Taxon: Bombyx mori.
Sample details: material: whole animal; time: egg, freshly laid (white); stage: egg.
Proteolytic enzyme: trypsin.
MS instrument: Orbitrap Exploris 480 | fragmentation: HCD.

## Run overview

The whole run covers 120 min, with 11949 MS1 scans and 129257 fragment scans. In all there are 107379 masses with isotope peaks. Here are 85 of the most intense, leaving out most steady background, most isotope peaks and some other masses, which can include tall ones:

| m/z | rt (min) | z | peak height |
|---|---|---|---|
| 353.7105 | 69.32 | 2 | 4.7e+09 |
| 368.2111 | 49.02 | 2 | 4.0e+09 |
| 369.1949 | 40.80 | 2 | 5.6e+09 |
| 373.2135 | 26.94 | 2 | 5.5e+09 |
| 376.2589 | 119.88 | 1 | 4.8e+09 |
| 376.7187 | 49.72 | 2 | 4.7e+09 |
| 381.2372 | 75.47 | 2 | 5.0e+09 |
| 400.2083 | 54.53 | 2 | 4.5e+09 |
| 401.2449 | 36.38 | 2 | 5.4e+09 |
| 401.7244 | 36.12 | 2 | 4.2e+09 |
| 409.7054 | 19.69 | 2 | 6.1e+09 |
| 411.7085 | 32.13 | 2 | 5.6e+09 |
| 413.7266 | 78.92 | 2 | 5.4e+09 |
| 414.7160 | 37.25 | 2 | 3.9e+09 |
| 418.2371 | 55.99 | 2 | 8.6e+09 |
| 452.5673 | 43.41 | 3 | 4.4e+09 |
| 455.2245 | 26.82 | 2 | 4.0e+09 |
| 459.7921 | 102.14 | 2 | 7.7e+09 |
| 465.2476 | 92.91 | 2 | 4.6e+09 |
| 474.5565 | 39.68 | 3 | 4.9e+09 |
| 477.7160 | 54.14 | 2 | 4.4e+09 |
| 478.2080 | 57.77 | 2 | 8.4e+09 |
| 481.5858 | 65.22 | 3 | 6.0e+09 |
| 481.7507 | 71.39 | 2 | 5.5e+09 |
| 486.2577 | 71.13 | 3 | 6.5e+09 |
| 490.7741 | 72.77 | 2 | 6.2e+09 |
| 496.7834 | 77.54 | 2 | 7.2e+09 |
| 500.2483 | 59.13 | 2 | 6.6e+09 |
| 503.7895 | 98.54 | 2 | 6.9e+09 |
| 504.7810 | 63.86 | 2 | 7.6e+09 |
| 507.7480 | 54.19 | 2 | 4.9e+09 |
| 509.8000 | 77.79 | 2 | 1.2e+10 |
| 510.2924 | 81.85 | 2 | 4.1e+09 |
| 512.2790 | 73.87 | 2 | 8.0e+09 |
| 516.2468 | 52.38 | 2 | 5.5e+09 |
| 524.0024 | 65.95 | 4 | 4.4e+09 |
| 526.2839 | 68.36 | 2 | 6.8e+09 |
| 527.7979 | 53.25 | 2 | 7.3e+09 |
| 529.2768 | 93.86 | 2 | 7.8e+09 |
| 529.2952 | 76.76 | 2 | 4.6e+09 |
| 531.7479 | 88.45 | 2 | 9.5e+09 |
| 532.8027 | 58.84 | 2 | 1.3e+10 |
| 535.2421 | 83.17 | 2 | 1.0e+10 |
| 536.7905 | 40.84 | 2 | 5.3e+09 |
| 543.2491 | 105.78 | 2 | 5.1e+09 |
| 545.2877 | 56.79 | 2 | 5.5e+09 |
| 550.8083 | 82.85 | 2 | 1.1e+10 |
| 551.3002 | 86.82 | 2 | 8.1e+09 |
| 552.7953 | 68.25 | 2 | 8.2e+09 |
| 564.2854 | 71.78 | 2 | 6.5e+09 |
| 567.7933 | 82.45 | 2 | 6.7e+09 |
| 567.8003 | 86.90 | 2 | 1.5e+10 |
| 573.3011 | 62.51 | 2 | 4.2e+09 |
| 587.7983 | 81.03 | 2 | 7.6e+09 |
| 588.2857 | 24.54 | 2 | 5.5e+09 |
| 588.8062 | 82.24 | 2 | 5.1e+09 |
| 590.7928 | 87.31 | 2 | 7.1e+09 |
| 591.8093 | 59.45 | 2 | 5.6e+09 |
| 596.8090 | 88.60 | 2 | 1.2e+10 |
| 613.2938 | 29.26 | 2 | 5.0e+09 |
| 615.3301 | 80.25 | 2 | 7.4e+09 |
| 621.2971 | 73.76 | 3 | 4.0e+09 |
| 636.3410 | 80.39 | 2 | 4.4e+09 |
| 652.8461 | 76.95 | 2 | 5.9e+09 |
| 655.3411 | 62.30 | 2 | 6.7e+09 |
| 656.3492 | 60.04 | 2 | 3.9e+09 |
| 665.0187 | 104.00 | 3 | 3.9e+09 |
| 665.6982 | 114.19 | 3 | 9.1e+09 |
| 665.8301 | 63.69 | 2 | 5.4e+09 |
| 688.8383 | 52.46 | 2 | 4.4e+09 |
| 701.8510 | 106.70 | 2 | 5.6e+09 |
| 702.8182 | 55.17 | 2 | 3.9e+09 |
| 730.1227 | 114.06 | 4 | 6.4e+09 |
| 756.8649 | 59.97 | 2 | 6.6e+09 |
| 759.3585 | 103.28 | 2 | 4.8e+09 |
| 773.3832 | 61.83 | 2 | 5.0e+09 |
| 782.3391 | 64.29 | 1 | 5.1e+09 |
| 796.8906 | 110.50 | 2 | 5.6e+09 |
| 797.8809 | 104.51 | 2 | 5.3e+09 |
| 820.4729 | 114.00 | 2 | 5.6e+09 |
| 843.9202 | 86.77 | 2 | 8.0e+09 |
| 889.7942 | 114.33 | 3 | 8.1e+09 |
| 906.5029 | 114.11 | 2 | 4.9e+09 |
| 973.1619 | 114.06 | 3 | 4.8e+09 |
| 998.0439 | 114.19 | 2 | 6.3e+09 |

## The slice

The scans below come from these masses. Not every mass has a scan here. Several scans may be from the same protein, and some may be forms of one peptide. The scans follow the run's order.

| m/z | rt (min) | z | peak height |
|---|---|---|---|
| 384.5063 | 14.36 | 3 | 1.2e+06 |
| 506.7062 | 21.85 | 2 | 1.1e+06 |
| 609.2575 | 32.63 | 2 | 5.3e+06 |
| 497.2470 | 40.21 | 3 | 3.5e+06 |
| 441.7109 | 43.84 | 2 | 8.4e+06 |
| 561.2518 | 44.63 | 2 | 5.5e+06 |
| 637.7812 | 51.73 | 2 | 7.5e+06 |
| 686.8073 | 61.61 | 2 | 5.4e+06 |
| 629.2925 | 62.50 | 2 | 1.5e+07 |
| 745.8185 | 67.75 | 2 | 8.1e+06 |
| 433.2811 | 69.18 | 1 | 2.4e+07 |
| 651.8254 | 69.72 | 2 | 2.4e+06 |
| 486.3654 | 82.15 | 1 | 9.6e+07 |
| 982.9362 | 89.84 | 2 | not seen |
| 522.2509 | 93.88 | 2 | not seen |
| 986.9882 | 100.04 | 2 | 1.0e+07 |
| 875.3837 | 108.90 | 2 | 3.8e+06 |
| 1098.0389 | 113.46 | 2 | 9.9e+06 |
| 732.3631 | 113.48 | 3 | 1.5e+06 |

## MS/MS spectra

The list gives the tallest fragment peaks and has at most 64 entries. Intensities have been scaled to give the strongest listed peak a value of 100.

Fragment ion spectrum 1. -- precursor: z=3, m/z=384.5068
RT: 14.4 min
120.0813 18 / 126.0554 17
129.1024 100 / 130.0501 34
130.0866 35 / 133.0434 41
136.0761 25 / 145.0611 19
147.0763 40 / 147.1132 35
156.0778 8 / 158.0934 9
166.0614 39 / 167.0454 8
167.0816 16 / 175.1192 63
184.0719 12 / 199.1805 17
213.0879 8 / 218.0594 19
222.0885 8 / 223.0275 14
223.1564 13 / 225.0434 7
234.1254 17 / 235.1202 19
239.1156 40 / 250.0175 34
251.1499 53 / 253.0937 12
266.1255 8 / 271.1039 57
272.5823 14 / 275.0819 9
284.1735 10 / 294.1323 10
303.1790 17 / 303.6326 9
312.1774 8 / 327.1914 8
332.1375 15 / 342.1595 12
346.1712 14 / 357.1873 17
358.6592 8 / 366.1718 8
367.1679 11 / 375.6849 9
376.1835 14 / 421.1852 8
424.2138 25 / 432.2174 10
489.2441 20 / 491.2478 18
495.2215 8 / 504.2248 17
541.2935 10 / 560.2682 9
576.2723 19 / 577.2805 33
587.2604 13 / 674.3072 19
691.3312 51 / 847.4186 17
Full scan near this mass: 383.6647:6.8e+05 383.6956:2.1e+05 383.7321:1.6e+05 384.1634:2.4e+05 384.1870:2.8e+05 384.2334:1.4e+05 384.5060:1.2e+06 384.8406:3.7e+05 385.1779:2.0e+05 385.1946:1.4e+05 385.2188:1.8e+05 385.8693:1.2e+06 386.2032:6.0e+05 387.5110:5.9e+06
Call: SGC(cam)GVNC(cam)NKR
P(correct): 0.99
Ion assignments: 133.0434 immonium C(cam), 145.0611 b2, 158.0934 y1-NH3, 175.1192 y1, 275.0819 GC(cam)G internal, 346.1712 y5²⁺, 424.2138 y7²⁺, 504.2248 y8²⁺, 560.2682 y4-NH3, 577.2805 y4, 674.3072 y5-NH3, 691.3312 y5, 847.4186 y7

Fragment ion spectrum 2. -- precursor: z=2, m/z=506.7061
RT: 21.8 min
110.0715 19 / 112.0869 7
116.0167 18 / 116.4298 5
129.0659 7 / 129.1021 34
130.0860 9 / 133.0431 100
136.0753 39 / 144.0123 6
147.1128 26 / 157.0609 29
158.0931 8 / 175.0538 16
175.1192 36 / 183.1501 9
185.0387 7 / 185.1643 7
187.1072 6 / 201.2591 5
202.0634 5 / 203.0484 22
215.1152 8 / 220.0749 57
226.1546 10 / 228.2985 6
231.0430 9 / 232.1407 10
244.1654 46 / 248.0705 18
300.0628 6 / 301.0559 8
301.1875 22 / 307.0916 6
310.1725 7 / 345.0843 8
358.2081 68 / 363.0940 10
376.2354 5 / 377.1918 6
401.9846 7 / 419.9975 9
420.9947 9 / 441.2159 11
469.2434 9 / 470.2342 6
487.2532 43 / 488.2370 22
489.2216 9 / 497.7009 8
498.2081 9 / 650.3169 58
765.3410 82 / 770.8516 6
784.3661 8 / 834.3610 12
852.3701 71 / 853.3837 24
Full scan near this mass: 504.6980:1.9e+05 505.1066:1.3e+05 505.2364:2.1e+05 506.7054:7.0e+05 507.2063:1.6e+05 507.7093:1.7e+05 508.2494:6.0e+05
Call: C(cam)SDYEGGPK
P(correct): 0.99
Ion assignments: 129.1021 y1-H2O, 130.0860 y1-NH3, 133.0431 a1, 136.0753 immonium Y, 147.1128 y1, 220.0749 a2, 226.1546 y2-H2O, 244.1654 y2, 248.0705 b2, 301.1875 y3, 345.0843 b3-H2O, 358.2081 y4, 363.0940 b3, 469.2434 y5-H2O, 487.2532 y5, 497.7009 prec-H2O²⁺, 650.3169 y6, 765.3410 y7, 834.3610 y8-H2O, 852.3701 y8

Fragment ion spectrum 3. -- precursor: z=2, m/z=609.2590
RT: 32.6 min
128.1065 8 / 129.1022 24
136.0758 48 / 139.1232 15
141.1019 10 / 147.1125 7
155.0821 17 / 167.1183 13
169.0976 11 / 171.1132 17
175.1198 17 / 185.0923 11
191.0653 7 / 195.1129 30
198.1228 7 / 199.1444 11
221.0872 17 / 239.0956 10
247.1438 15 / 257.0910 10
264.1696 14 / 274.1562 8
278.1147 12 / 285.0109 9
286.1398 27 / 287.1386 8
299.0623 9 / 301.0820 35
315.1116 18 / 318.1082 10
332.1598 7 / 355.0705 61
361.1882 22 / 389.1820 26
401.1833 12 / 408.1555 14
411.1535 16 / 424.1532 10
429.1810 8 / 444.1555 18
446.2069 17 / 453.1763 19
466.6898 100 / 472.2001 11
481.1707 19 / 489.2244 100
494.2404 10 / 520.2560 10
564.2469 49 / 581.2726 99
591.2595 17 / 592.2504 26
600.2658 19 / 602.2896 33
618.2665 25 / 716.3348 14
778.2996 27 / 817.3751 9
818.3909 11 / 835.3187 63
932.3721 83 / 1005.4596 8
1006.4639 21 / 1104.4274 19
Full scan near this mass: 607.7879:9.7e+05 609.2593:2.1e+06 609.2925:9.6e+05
Call: IGDPGC(cam)EPGC(cam)R
P(correct): 0.99
Ion assignments: 171.1132 b2, 175.1198 y1, 286.1398 b3, 315.1116 PGC(cam) internal, 444.1555 PGC(cam)E internal, 466.6898 y8²⁺, 472.2001 y4-NH3, 489.2244 y4, 618.2665 y5, 778.2996 y6, 835.3187 y7, 932.3721 y8, 1104.4274 y10

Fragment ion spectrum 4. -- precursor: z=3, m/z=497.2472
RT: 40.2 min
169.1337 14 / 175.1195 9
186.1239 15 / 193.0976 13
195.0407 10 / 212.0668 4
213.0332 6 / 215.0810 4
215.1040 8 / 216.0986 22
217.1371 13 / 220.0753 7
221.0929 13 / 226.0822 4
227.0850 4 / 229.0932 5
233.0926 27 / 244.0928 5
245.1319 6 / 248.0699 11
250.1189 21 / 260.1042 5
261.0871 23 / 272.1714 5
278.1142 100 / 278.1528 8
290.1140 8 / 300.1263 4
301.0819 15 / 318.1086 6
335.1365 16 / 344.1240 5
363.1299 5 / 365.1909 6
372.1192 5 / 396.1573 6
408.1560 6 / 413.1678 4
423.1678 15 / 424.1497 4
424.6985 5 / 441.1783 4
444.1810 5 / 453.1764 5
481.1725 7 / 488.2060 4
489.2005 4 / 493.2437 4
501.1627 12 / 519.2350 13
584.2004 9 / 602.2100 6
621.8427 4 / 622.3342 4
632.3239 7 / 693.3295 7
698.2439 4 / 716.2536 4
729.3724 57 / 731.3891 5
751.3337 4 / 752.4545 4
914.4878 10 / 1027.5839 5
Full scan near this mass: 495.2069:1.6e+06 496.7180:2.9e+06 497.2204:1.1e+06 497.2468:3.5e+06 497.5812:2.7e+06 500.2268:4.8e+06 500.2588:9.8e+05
Call: SC(cam)SQLGKPLSC(cam)PR
P(correct): 0.99
Ion assignments: 175.1195 y1, 220.0753 a2, 248.0699 b2, 272.1714 y2, 365.1909 y6²⁺, 519.2350 y4, 621.8427 y11²⁺, 632.3239 y5, 693.3295 y12-NH3²⁺, 729.3724 y6, 914.4878 y8, 1027.5839 y9

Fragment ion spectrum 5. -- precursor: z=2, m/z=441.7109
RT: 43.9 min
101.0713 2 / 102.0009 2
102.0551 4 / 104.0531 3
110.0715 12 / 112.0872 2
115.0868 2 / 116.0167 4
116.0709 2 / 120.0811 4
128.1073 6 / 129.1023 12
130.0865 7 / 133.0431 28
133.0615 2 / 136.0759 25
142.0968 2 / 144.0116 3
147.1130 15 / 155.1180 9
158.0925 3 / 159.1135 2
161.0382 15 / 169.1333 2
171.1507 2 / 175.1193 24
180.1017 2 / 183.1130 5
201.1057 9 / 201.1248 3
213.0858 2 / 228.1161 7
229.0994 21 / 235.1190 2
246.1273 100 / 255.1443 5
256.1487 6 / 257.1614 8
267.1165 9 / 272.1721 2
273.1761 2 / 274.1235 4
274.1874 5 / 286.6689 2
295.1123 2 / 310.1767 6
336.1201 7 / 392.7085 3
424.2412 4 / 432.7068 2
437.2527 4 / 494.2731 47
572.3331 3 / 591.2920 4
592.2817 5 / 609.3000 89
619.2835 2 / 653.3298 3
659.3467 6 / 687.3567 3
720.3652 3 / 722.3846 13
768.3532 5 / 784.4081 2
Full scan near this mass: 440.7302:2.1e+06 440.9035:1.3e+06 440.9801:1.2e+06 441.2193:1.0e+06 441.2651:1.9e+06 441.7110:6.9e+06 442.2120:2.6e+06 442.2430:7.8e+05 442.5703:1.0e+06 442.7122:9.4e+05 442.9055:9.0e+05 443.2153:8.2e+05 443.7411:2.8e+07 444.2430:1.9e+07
Call: C(cam)IDGYVR
P(correct): 0.99
Ion assignments: 112.0872 immonium R-NH3, 133.0431 a1, 136.0759 immonium Y, 158.0925 y1-NH3, 175.1193 y1, 246.1273 a2, 257.1614 y2-NH3, 274.1235 b2, 274.1874 y2, 336.1201 DGY internal, 432.7068 prec-H2O²⁺, 437.2527 y3, 494.2731 y4, 591.2920 y5-H2O, 609.3000 y5, 722.3846 y6

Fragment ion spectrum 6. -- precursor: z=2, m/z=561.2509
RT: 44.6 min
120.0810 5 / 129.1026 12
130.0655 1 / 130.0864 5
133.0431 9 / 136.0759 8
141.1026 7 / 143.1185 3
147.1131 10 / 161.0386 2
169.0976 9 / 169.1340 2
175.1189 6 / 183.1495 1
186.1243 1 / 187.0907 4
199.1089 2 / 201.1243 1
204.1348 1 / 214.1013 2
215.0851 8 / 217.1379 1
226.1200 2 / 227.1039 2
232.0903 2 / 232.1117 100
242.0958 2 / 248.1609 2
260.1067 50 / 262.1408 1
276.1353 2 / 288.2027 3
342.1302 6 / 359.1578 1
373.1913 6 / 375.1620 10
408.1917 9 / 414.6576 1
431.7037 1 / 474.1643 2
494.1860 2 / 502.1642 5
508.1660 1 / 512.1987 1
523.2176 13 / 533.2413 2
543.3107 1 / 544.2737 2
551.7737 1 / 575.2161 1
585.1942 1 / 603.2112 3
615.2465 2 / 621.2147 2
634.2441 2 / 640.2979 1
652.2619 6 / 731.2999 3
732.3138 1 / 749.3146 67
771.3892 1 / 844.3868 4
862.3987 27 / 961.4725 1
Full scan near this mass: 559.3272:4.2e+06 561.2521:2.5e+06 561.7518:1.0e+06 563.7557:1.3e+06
Call: C(cam)VLPEDC(cam)TK
P(correct): 0.99
Ion assignments: 129.1026 y1-H2O, 130.0864 y1-NH3, 133.0431 a1, 147.1131 y1, 199.1089 PE-CO internal, 227.1039 PE internal, 232.1117 a2, 242.0958 b2-H2O, 248.1609 y2, 260.1067 b2, 342.1302 PED internal, 373.1913 b3, 375.1620 y6²⁺, 408.1917 y3, 431.7037 y7²⁺, 502.1642 PEDC(cam) internal, 523.2176 y4, 603.2112 PEDC(cam)T internal, 652.2619 y5, 731.2999 y6-H2O, 749.3146 y6, 844.3868 y7-H2O, 862.3987 y7, 961.4725 y8

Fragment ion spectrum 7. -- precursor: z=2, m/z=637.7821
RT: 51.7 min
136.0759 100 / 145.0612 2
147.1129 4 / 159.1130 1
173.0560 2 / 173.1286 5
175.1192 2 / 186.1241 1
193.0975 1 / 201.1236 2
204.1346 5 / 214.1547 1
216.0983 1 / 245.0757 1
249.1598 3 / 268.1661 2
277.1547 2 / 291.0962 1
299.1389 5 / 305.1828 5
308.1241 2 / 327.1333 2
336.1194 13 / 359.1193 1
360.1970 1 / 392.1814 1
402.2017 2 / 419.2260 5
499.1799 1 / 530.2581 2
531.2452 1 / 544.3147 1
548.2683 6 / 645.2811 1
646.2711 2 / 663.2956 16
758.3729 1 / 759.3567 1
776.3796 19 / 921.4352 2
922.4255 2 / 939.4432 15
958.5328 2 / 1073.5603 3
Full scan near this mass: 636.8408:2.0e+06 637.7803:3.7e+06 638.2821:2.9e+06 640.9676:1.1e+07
Call: DGYYLDENTGK
P(correct): 0.99
Ion assignments: 136.0759 immonium Y, 145.0612 a2, 147.1129 y1, 173.0560 b2, 186.1241 y2-H2O, 204.1346 y2, 216.0983 NT internal, 245.0757 DE internal, 249.1598 YL-CO internal, 277.1547 YL internal, 299.1389 YY-CO internal, 305.1828 y3, 308.1241 a3, 327.1333 YY internal, 336.1194 b3, 359.1193 DEN internal, 392.1814 YLD internal, 402.2017 y4-NH3, 419.2260 y4, 499.1799 b4, 530.2581 y5-H2O, 531.2452 y5-NH3, 548.2683 y5, 645.2811 y6-H2O, 646.2711 y6-NH3, 663.2956 y6, 758.3729 y7-H2O, 759.3567 y7-NH3, 776.3796 y7, 921.4352 y8-H2O, 922.4255 y8-NH3, 939.4432 y8

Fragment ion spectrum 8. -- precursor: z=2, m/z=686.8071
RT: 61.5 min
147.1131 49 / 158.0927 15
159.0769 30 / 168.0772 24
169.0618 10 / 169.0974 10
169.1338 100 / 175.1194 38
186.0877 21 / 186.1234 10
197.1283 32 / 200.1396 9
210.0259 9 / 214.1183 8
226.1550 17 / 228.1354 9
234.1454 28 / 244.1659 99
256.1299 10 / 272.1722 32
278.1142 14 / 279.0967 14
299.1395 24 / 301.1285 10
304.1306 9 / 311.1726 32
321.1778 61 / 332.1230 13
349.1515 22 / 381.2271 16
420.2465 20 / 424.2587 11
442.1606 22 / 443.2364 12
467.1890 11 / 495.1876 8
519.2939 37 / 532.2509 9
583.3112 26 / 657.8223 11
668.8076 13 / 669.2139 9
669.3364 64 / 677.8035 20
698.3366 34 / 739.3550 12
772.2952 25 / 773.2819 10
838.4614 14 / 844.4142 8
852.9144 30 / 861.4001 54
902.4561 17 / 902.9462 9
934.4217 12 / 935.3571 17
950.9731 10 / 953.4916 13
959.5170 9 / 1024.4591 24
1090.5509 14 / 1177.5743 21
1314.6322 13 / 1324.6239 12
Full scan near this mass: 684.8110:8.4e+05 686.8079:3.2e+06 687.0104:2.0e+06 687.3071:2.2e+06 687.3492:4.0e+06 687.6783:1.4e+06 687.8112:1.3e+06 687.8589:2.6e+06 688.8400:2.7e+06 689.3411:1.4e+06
Call: QGYYYDYVSSK
P(correct): 0.99
Ion assignments: 147.1131 y1, 158.0927 a2, 168.0772 b2-H2O, 169.0618 b2-NH3, 186.0877 b2, 234.1454 y2, 321.1778 y3, 332.1230 b3-NH3, 349.1515 b3, 420.2465 y4, 442.1606 YYD internal, 495.1876 b4-NH3, 583.3112 y5, 677.8035 prec-H2O²⁺, 698.3366 y6, 772.2952 b6-H2O, 773.2819 b6-NH3, 861.4001 y7, 935.3571 b7-H2O, 1024.4591 y8

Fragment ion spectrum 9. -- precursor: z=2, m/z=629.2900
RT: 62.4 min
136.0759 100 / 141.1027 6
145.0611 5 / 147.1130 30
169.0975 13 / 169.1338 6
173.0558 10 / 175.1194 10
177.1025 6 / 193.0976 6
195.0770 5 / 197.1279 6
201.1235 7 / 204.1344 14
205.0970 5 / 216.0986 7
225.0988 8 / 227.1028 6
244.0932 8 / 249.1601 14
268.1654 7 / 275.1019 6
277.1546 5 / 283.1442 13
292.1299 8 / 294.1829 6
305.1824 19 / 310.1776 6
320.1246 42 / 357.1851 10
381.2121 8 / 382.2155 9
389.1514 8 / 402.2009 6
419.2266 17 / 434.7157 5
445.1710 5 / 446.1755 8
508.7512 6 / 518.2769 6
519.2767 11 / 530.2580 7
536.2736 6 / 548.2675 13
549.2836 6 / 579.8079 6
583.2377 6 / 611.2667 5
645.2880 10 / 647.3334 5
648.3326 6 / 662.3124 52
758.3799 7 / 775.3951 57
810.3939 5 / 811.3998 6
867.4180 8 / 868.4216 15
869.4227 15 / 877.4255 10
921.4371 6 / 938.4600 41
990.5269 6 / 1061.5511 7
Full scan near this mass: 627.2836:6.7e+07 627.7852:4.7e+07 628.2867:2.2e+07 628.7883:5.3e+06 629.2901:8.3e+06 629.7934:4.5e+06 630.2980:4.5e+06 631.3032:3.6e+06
Call: DGFYLNENTGK
P(correct): 0.99
Ion assignments: 136.0759 immonium Y, 145.0611 a2, 147.1130 y1, 173.0558 b2, 177.1025 GF-CO internal, 204.1344 y2, 205.0970 GF internal, 216.0986 NT internal, 244.0932 NE internal, 249.1601 YL-CO internal, 277.1546 YL internal, 292.1299 a3, 305.1824 y3, 320.1246 b3, 402.2009 y4-NH3, 419.2266 y4, 530.2580 y5-H2O, 548.2675 y5, 645.2880 y6-NH3, 662.3124 y6, 775.3951 y7, 921.4371 y8-NH3, 938.4600 y8

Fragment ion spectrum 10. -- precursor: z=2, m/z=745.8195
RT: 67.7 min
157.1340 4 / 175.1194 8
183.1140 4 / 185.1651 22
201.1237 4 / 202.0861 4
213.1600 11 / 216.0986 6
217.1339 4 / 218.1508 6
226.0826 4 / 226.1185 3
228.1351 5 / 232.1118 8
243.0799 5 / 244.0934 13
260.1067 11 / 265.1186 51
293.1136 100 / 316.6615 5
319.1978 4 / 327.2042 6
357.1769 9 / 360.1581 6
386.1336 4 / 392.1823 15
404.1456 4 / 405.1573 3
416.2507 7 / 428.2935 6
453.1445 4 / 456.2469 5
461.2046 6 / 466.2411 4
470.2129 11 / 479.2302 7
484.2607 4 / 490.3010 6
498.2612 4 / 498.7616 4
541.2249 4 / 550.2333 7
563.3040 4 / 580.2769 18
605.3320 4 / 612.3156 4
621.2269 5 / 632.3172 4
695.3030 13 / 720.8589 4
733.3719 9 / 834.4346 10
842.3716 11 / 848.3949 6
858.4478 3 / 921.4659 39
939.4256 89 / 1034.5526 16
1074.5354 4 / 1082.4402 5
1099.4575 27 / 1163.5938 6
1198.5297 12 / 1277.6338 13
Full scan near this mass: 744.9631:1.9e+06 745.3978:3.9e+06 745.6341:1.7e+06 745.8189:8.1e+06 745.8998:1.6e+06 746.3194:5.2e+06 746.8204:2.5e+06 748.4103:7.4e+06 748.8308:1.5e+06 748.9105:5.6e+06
Call: YEVC(cam)PFDTC(cam)TAK
P(correct): 0.99
Ion assignments: 201.1237 y2-NH3, 218.1508 y2, 232.1118 VC(cam)-CO internal, 260.1067 VC(cam) internal, 265.1186 a2, 293.1136 b2, 319.1978 y3, 360.1581 PFD internal, 392.1823 b3, 405.1573 C(cam)PF internal, 461.2046 PFDT internal, 470.2129 y8²⁺, 479.2302 y4, 541.2249 y9-H2O²⁺, 550.2333 y9²⁺, 580.2769 y5, 695.3030 y6, 842.3716 y7, 939.4256 y8, 1099.4575 y9, 1198.5297 y10

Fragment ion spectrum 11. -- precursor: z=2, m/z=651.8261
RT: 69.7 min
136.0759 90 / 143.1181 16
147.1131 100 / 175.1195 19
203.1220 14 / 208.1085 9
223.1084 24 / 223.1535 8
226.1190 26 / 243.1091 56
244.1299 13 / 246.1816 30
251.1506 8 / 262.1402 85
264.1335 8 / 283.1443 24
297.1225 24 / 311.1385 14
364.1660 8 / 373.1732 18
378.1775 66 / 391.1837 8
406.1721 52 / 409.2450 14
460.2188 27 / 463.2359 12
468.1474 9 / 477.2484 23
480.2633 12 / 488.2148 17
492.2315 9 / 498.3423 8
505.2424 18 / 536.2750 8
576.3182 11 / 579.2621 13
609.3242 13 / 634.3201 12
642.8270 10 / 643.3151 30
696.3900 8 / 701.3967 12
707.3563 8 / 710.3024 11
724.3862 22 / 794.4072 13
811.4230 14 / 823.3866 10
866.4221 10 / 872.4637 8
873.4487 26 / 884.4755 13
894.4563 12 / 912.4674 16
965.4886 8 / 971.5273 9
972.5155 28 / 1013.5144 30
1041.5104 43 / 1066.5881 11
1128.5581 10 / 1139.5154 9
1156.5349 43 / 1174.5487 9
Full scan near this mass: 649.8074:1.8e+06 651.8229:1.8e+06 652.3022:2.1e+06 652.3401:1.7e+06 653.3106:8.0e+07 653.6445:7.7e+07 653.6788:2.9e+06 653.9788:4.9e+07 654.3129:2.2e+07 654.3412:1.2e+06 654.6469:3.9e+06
Call: no confident match

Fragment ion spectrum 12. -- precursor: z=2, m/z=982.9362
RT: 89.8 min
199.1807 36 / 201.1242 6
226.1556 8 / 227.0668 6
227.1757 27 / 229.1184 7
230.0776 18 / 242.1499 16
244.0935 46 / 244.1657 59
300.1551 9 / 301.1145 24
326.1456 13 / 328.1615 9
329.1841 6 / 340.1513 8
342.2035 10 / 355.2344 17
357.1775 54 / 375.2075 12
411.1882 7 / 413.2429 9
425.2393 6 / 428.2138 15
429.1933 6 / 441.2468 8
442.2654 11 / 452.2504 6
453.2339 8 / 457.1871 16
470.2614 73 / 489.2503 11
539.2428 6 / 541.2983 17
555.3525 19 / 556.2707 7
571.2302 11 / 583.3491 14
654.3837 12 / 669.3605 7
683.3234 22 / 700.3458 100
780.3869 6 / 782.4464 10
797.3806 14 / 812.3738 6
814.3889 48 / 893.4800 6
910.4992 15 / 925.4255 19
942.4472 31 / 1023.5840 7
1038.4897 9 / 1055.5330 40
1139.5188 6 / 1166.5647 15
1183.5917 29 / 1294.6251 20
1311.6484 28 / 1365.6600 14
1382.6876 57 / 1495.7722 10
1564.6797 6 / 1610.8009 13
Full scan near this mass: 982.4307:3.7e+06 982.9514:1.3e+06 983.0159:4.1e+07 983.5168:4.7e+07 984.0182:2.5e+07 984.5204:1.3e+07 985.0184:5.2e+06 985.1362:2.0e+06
Call: NDAVTYFDSEGENIDFK at M+1
P(correct): 0.30
Ion assignments: 230.0776 b2, 301.1145 b3, 925.4255 y16²⁺, 1038.4897 y9, 1564.6797 y13

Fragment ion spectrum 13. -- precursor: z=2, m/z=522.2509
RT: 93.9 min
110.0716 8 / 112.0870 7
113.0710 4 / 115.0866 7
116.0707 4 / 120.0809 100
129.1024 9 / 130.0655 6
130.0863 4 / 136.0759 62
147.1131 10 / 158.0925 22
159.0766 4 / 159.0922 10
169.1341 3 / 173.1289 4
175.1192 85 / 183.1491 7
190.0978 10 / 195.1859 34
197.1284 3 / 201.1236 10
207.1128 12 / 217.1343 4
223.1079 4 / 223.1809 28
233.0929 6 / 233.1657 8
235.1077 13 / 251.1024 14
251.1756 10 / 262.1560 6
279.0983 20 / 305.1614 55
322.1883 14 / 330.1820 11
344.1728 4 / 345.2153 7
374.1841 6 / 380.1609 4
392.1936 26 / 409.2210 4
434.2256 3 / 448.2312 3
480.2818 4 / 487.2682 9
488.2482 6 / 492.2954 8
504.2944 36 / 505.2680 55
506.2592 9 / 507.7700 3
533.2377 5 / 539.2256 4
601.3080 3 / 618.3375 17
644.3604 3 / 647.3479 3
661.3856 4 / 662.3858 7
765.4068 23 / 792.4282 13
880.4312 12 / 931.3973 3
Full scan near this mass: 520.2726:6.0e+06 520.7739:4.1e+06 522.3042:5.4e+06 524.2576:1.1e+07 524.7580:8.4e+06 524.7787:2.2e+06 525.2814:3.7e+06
Call: YDFLGSWR
P(correct): 0.99
Ion assignments: 112.0870 immonium R-NH3, 120.0809 immonium F, 136.0759 immonium Y, 158.0925 y1-NH3, 159.0922 immonium W, 175.1192 y1, 251.1024 a2, 279.0983 b2, 344.1728 y2-NH3, 448.2312 y3, 601.3080 y5-NH3, 618.3375 y5, 765.4068 y6, 880.4312 y7

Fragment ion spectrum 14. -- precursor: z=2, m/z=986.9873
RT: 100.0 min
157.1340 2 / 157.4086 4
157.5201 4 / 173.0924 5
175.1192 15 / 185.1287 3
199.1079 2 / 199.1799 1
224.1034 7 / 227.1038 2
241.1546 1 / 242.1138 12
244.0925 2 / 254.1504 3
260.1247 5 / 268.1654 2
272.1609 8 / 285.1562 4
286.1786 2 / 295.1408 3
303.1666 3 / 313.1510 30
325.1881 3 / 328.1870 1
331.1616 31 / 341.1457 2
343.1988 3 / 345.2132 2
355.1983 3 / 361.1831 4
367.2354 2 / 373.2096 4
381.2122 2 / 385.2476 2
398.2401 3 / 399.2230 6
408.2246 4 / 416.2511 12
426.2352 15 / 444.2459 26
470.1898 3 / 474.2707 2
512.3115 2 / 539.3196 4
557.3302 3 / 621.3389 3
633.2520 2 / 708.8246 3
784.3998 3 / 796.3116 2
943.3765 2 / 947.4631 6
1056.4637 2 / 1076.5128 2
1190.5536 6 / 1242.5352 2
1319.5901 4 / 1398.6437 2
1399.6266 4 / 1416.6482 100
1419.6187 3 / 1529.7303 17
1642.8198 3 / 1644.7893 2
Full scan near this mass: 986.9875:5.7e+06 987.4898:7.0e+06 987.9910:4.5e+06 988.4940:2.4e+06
Call: ATSAIIPENEYYFIADR
P(correct): 0.99
Ion assignments: 157.1340 AI-CO internal, 173.0924 b2, 175.1192 y1, 185.1287 AI internal, 199.1079 PE-CO internal, 227.1038 PE internal, 242.1138 b3-H2O, 244.0925 EN internal, 254.1504 SAI-H2O internal, 260.1247 b3, 272.1609 SAI internal, 303.1666 a4, 313.1510 b4-H2O, 331.1616 b4, 341.1457 PEN internal, 361.1831 y3, 373.2096 TSAI internal, 385.2476 SAII internal, 416.2511 a5, 426.2352 b5-H2O, 444.2459 b5, 470.1898 PENE internal, 474.2707 y4, 539.3196 b6-H2O, 557.3302 b6, 621.3389 y5, 633.2520 PENEY internal, 708.8246 y11²⁺, 784.3998 y6, 796.3116 PENEYY internal, 947.4631 y7, 1076.5128 y8, 1190.5536 y9, 1319.5901 y10, 1398.6437 y11-H2O, 1399.6266 y11-NH3, 1416.6482 y11, 1529.7303 y12, 1642.8198 y13

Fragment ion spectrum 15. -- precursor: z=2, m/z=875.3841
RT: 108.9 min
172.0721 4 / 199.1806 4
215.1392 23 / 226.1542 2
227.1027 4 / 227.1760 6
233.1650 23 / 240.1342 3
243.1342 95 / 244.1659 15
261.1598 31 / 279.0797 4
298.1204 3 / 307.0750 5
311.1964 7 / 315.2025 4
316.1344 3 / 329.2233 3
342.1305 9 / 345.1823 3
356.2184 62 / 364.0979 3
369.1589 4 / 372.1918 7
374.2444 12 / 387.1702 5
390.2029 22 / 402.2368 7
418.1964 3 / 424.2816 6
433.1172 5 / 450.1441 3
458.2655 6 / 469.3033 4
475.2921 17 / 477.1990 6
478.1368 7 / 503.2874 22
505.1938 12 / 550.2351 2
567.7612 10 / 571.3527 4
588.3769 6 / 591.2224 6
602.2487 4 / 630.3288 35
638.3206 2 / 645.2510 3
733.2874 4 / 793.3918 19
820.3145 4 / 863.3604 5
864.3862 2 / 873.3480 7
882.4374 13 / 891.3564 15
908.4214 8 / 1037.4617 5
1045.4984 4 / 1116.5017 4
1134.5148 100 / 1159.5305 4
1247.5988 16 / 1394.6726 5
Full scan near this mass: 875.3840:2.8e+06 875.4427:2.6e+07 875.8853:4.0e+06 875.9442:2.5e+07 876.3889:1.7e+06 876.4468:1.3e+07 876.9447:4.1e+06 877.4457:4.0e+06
Call: C(pyrocam)YGNINYPFTDQFK
P(correct): 0.40
Ion assignments: 279.0797 a2, 307.0750 b2, 364.0979 b3, 450.1441 a4, 478.1368 b4, 591.2224 b5, 638.3206 y5, 882.4374 y7, 1045.4984 y8, 1159.5305 y9

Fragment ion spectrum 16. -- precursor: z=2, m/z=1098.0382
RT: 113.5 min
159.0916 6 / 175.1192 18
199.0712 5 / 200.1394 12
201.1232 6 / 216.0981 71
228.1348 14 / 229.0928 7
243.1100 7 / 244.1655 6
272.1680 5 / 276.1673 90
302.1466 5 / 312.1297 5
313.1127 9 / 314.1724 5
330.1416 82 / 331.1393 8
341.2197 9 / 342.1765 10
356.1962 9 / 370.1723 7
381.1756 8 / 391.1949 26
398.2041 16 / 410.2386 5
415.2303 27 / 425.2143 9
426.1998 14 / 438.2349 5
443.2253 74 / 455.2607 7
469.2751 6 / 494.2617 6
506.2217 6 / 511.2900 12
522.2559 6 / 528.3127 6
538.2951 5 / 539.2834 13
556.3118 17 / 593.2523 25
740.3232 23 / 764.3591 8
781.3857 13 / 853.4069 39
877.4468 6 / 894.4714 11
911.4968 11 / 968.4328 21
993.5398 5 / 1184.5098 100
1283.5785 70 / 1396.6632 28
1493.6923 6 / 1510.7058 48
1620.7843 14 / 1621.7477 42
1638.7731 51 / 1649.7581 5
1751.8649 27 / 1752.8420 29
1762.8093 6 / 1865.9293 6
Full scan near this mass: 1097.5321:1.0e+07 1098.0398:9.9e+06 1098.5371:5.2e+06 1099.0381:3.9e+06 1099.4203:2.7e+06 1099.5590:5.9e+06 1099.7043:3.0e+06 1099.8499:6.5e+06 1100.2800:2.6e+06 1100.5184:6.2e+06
Call: TNNLIQNLVSEDLFSDDTR at M+1
P(correct): 0.99
Ion assignments: 175.1192 y1, 199.0712 b2-NH3, 200.1394 NL-CO internal, 216.0981 b2, 228.1348 NL internal, 229.0928 NN internal, 243.1100 QN internal, 276.1673 y2, 302.1466 a3, 312.1297 b3-H2O, 313.1127 b3-NH3, 330.1416 b3, 341.2197 NLI internal, 342.1765 NNL internal, 356.1962 IQN internal, 391.1949 y3, 415.2303 a4, 425.2143 b4-H2O, 426.1998 b4-NH3, 443.2253 b4, 455.2607 NNLI internal, 469.2751 NLIQ internal, 506.2217 y4, 528.3127 a5, 538.2951 b5-H2O, 539.2834 b5-NH3, 556.3118 b5, 593.2523 y5, 740.3232 y6, 781.3857 b7-NH3, 853.4069 y7, 894.4714 b8-NH3, 911.4968 b8, 968.4328 y8, 993.5398 b9-NH3, 1184.5098 y10, 1283.5785 y11, 1396.6632 y12, 1493.6923 y13-NH3, 1510.7058 y13, 1621.7477 y14-NH3, 1638.7731 y14

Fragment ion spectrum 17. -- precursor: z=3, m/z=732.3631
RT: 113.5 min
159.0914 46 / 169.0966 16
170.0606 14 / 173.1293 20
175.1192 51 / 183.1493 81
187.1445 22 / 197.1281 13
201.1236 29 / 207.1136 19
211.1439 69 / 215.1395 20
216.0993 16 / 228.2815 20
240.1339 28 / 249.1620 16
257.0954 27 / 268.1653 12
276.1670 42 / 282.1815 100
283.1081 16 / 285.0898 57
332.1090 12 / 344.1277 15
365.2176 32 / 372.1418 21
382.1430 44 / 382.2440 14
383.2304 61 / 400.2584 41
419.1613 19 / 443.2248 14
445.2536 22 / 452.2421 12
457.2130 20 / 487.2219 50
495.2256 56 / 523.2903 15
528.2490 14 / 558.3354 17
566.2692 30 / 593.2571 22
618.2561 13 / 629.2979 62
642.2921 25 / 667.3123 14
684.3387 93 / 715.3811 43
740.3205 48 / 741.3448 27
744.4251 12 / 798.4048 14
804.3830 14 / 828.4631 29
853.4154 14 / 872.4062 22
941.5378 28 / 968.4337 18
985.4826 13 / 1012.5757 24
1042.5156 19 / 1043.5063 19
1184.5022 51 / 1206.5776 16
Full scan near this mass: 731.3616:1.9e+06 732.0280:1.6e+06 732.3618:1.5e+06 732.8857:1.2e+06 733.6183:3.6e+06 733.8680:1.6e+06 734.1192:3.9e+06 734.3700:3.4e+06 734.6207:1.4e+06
Call: TNNLIQNLVSEDLFSDDTR at M+1
P(correct): 0.99
Ion assignments: 175.1192 y1, 216.0993 b2, 276.1670 y2, 443.2248 b4, 593.2571 y5, 642.2921 y11²⁺, 740.3205 y6, 798.4048 b7, 853.4154 y7, 968.4337 y8, 1184.5022 y10

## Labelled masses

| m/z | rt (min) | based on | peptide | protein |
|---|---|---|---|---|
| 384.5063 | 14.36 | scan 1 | SGC(cam)GVNC(cam)NKR | Zonadhesin-like (A0A8R2R4Q9) |
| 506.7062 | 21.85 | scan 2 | C(cam)SDYEGGPK | Zonadhesin-like (A0A8R2R4Q9) |
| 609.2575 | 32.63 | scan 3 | IGDPGC(cam)EPGC(cam)R | Zonadhesin-like (A0A8R2R4Q9) |
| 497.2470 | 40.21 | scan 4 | SC(cam)SQLGKPLSC(cam)PR | Zonadhesin-like (A0A8R2R4Q9) |
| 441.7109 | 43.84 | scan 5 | C(cam)IDGYVR | Zonadhesin-like (A0A8R2R4Q9) |
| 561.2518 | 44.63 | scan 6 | C(cam)VLPEDC(cam)TK | Zonadhesin-like (A0A8R2R4Q9) |
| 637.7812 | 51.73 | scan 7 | DGYYLDENTGK | Zonadhesin-like (A0A8R2R4Q9) |
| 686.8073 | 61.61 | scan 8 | QGYYYDYVSSK | Zonadhesin-like (A0A8R2R4Q9) |
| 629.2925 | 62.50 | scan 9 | DGFYLNENTGK | Zonadhesin-like (A0A8R2R4Q9) |
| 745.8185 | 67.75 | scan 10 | YEVC(cam)PFDTC(cam)TAK | Zonadhesin-like (A0A8R2R4Q9) |
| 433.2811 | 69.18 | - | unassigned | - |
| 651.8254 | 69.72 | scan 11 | unassigned | - |
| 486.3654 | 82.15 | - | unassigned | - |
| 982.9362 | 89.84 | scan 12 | NDAVTYFDSEGENIDFK at M+1 (only a guess) | Zonadhesin-like (A0A8R2R4Q9), if the peptide is right |
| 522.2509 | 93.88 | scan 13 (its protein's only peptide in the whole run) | YDFLGSWR | Neurexin-4 (A0A8R2C8H8) (rests on one peptide) |
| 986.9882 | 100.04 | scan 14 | ATSAIIPENEYYFIADR | Zonadhesin-like (A0A8R2R4Q9) |
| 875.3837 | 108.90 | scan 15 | C(pyrocam)YGNINYPFTDQFK (only a guess) | Zonadhesin-like (A0A8R2R4Q9), if the peptide is right |
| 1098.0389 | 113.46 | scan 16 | TNNLIQNLVSEDLFSDDTR at M+1 | Zonadhesin-like (A0A8R2R4Q9) |
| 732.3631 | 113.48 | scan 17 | TNNLIQNLVSEDLFSDDTR at M+1 | Zonadhesin-like (A0A8R2R4Q9) |

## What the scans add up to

- Scans 1, 2, 3, 4, 5, 6, 7, 8, 9, 10, 14, 16 and 17: 12 peptides of Zonadhesin-like (A0A8R2R4Q9). These scans cover residues 731-748, 870-880, 1166-1174, 1316-1324, 1397-1406, 1670-1680, 2477-2488, 3482-3494, 3569-3579, 3736-3754 and 3936-3952 of its 3973 residues. Scans 12 and 15 may belong here too.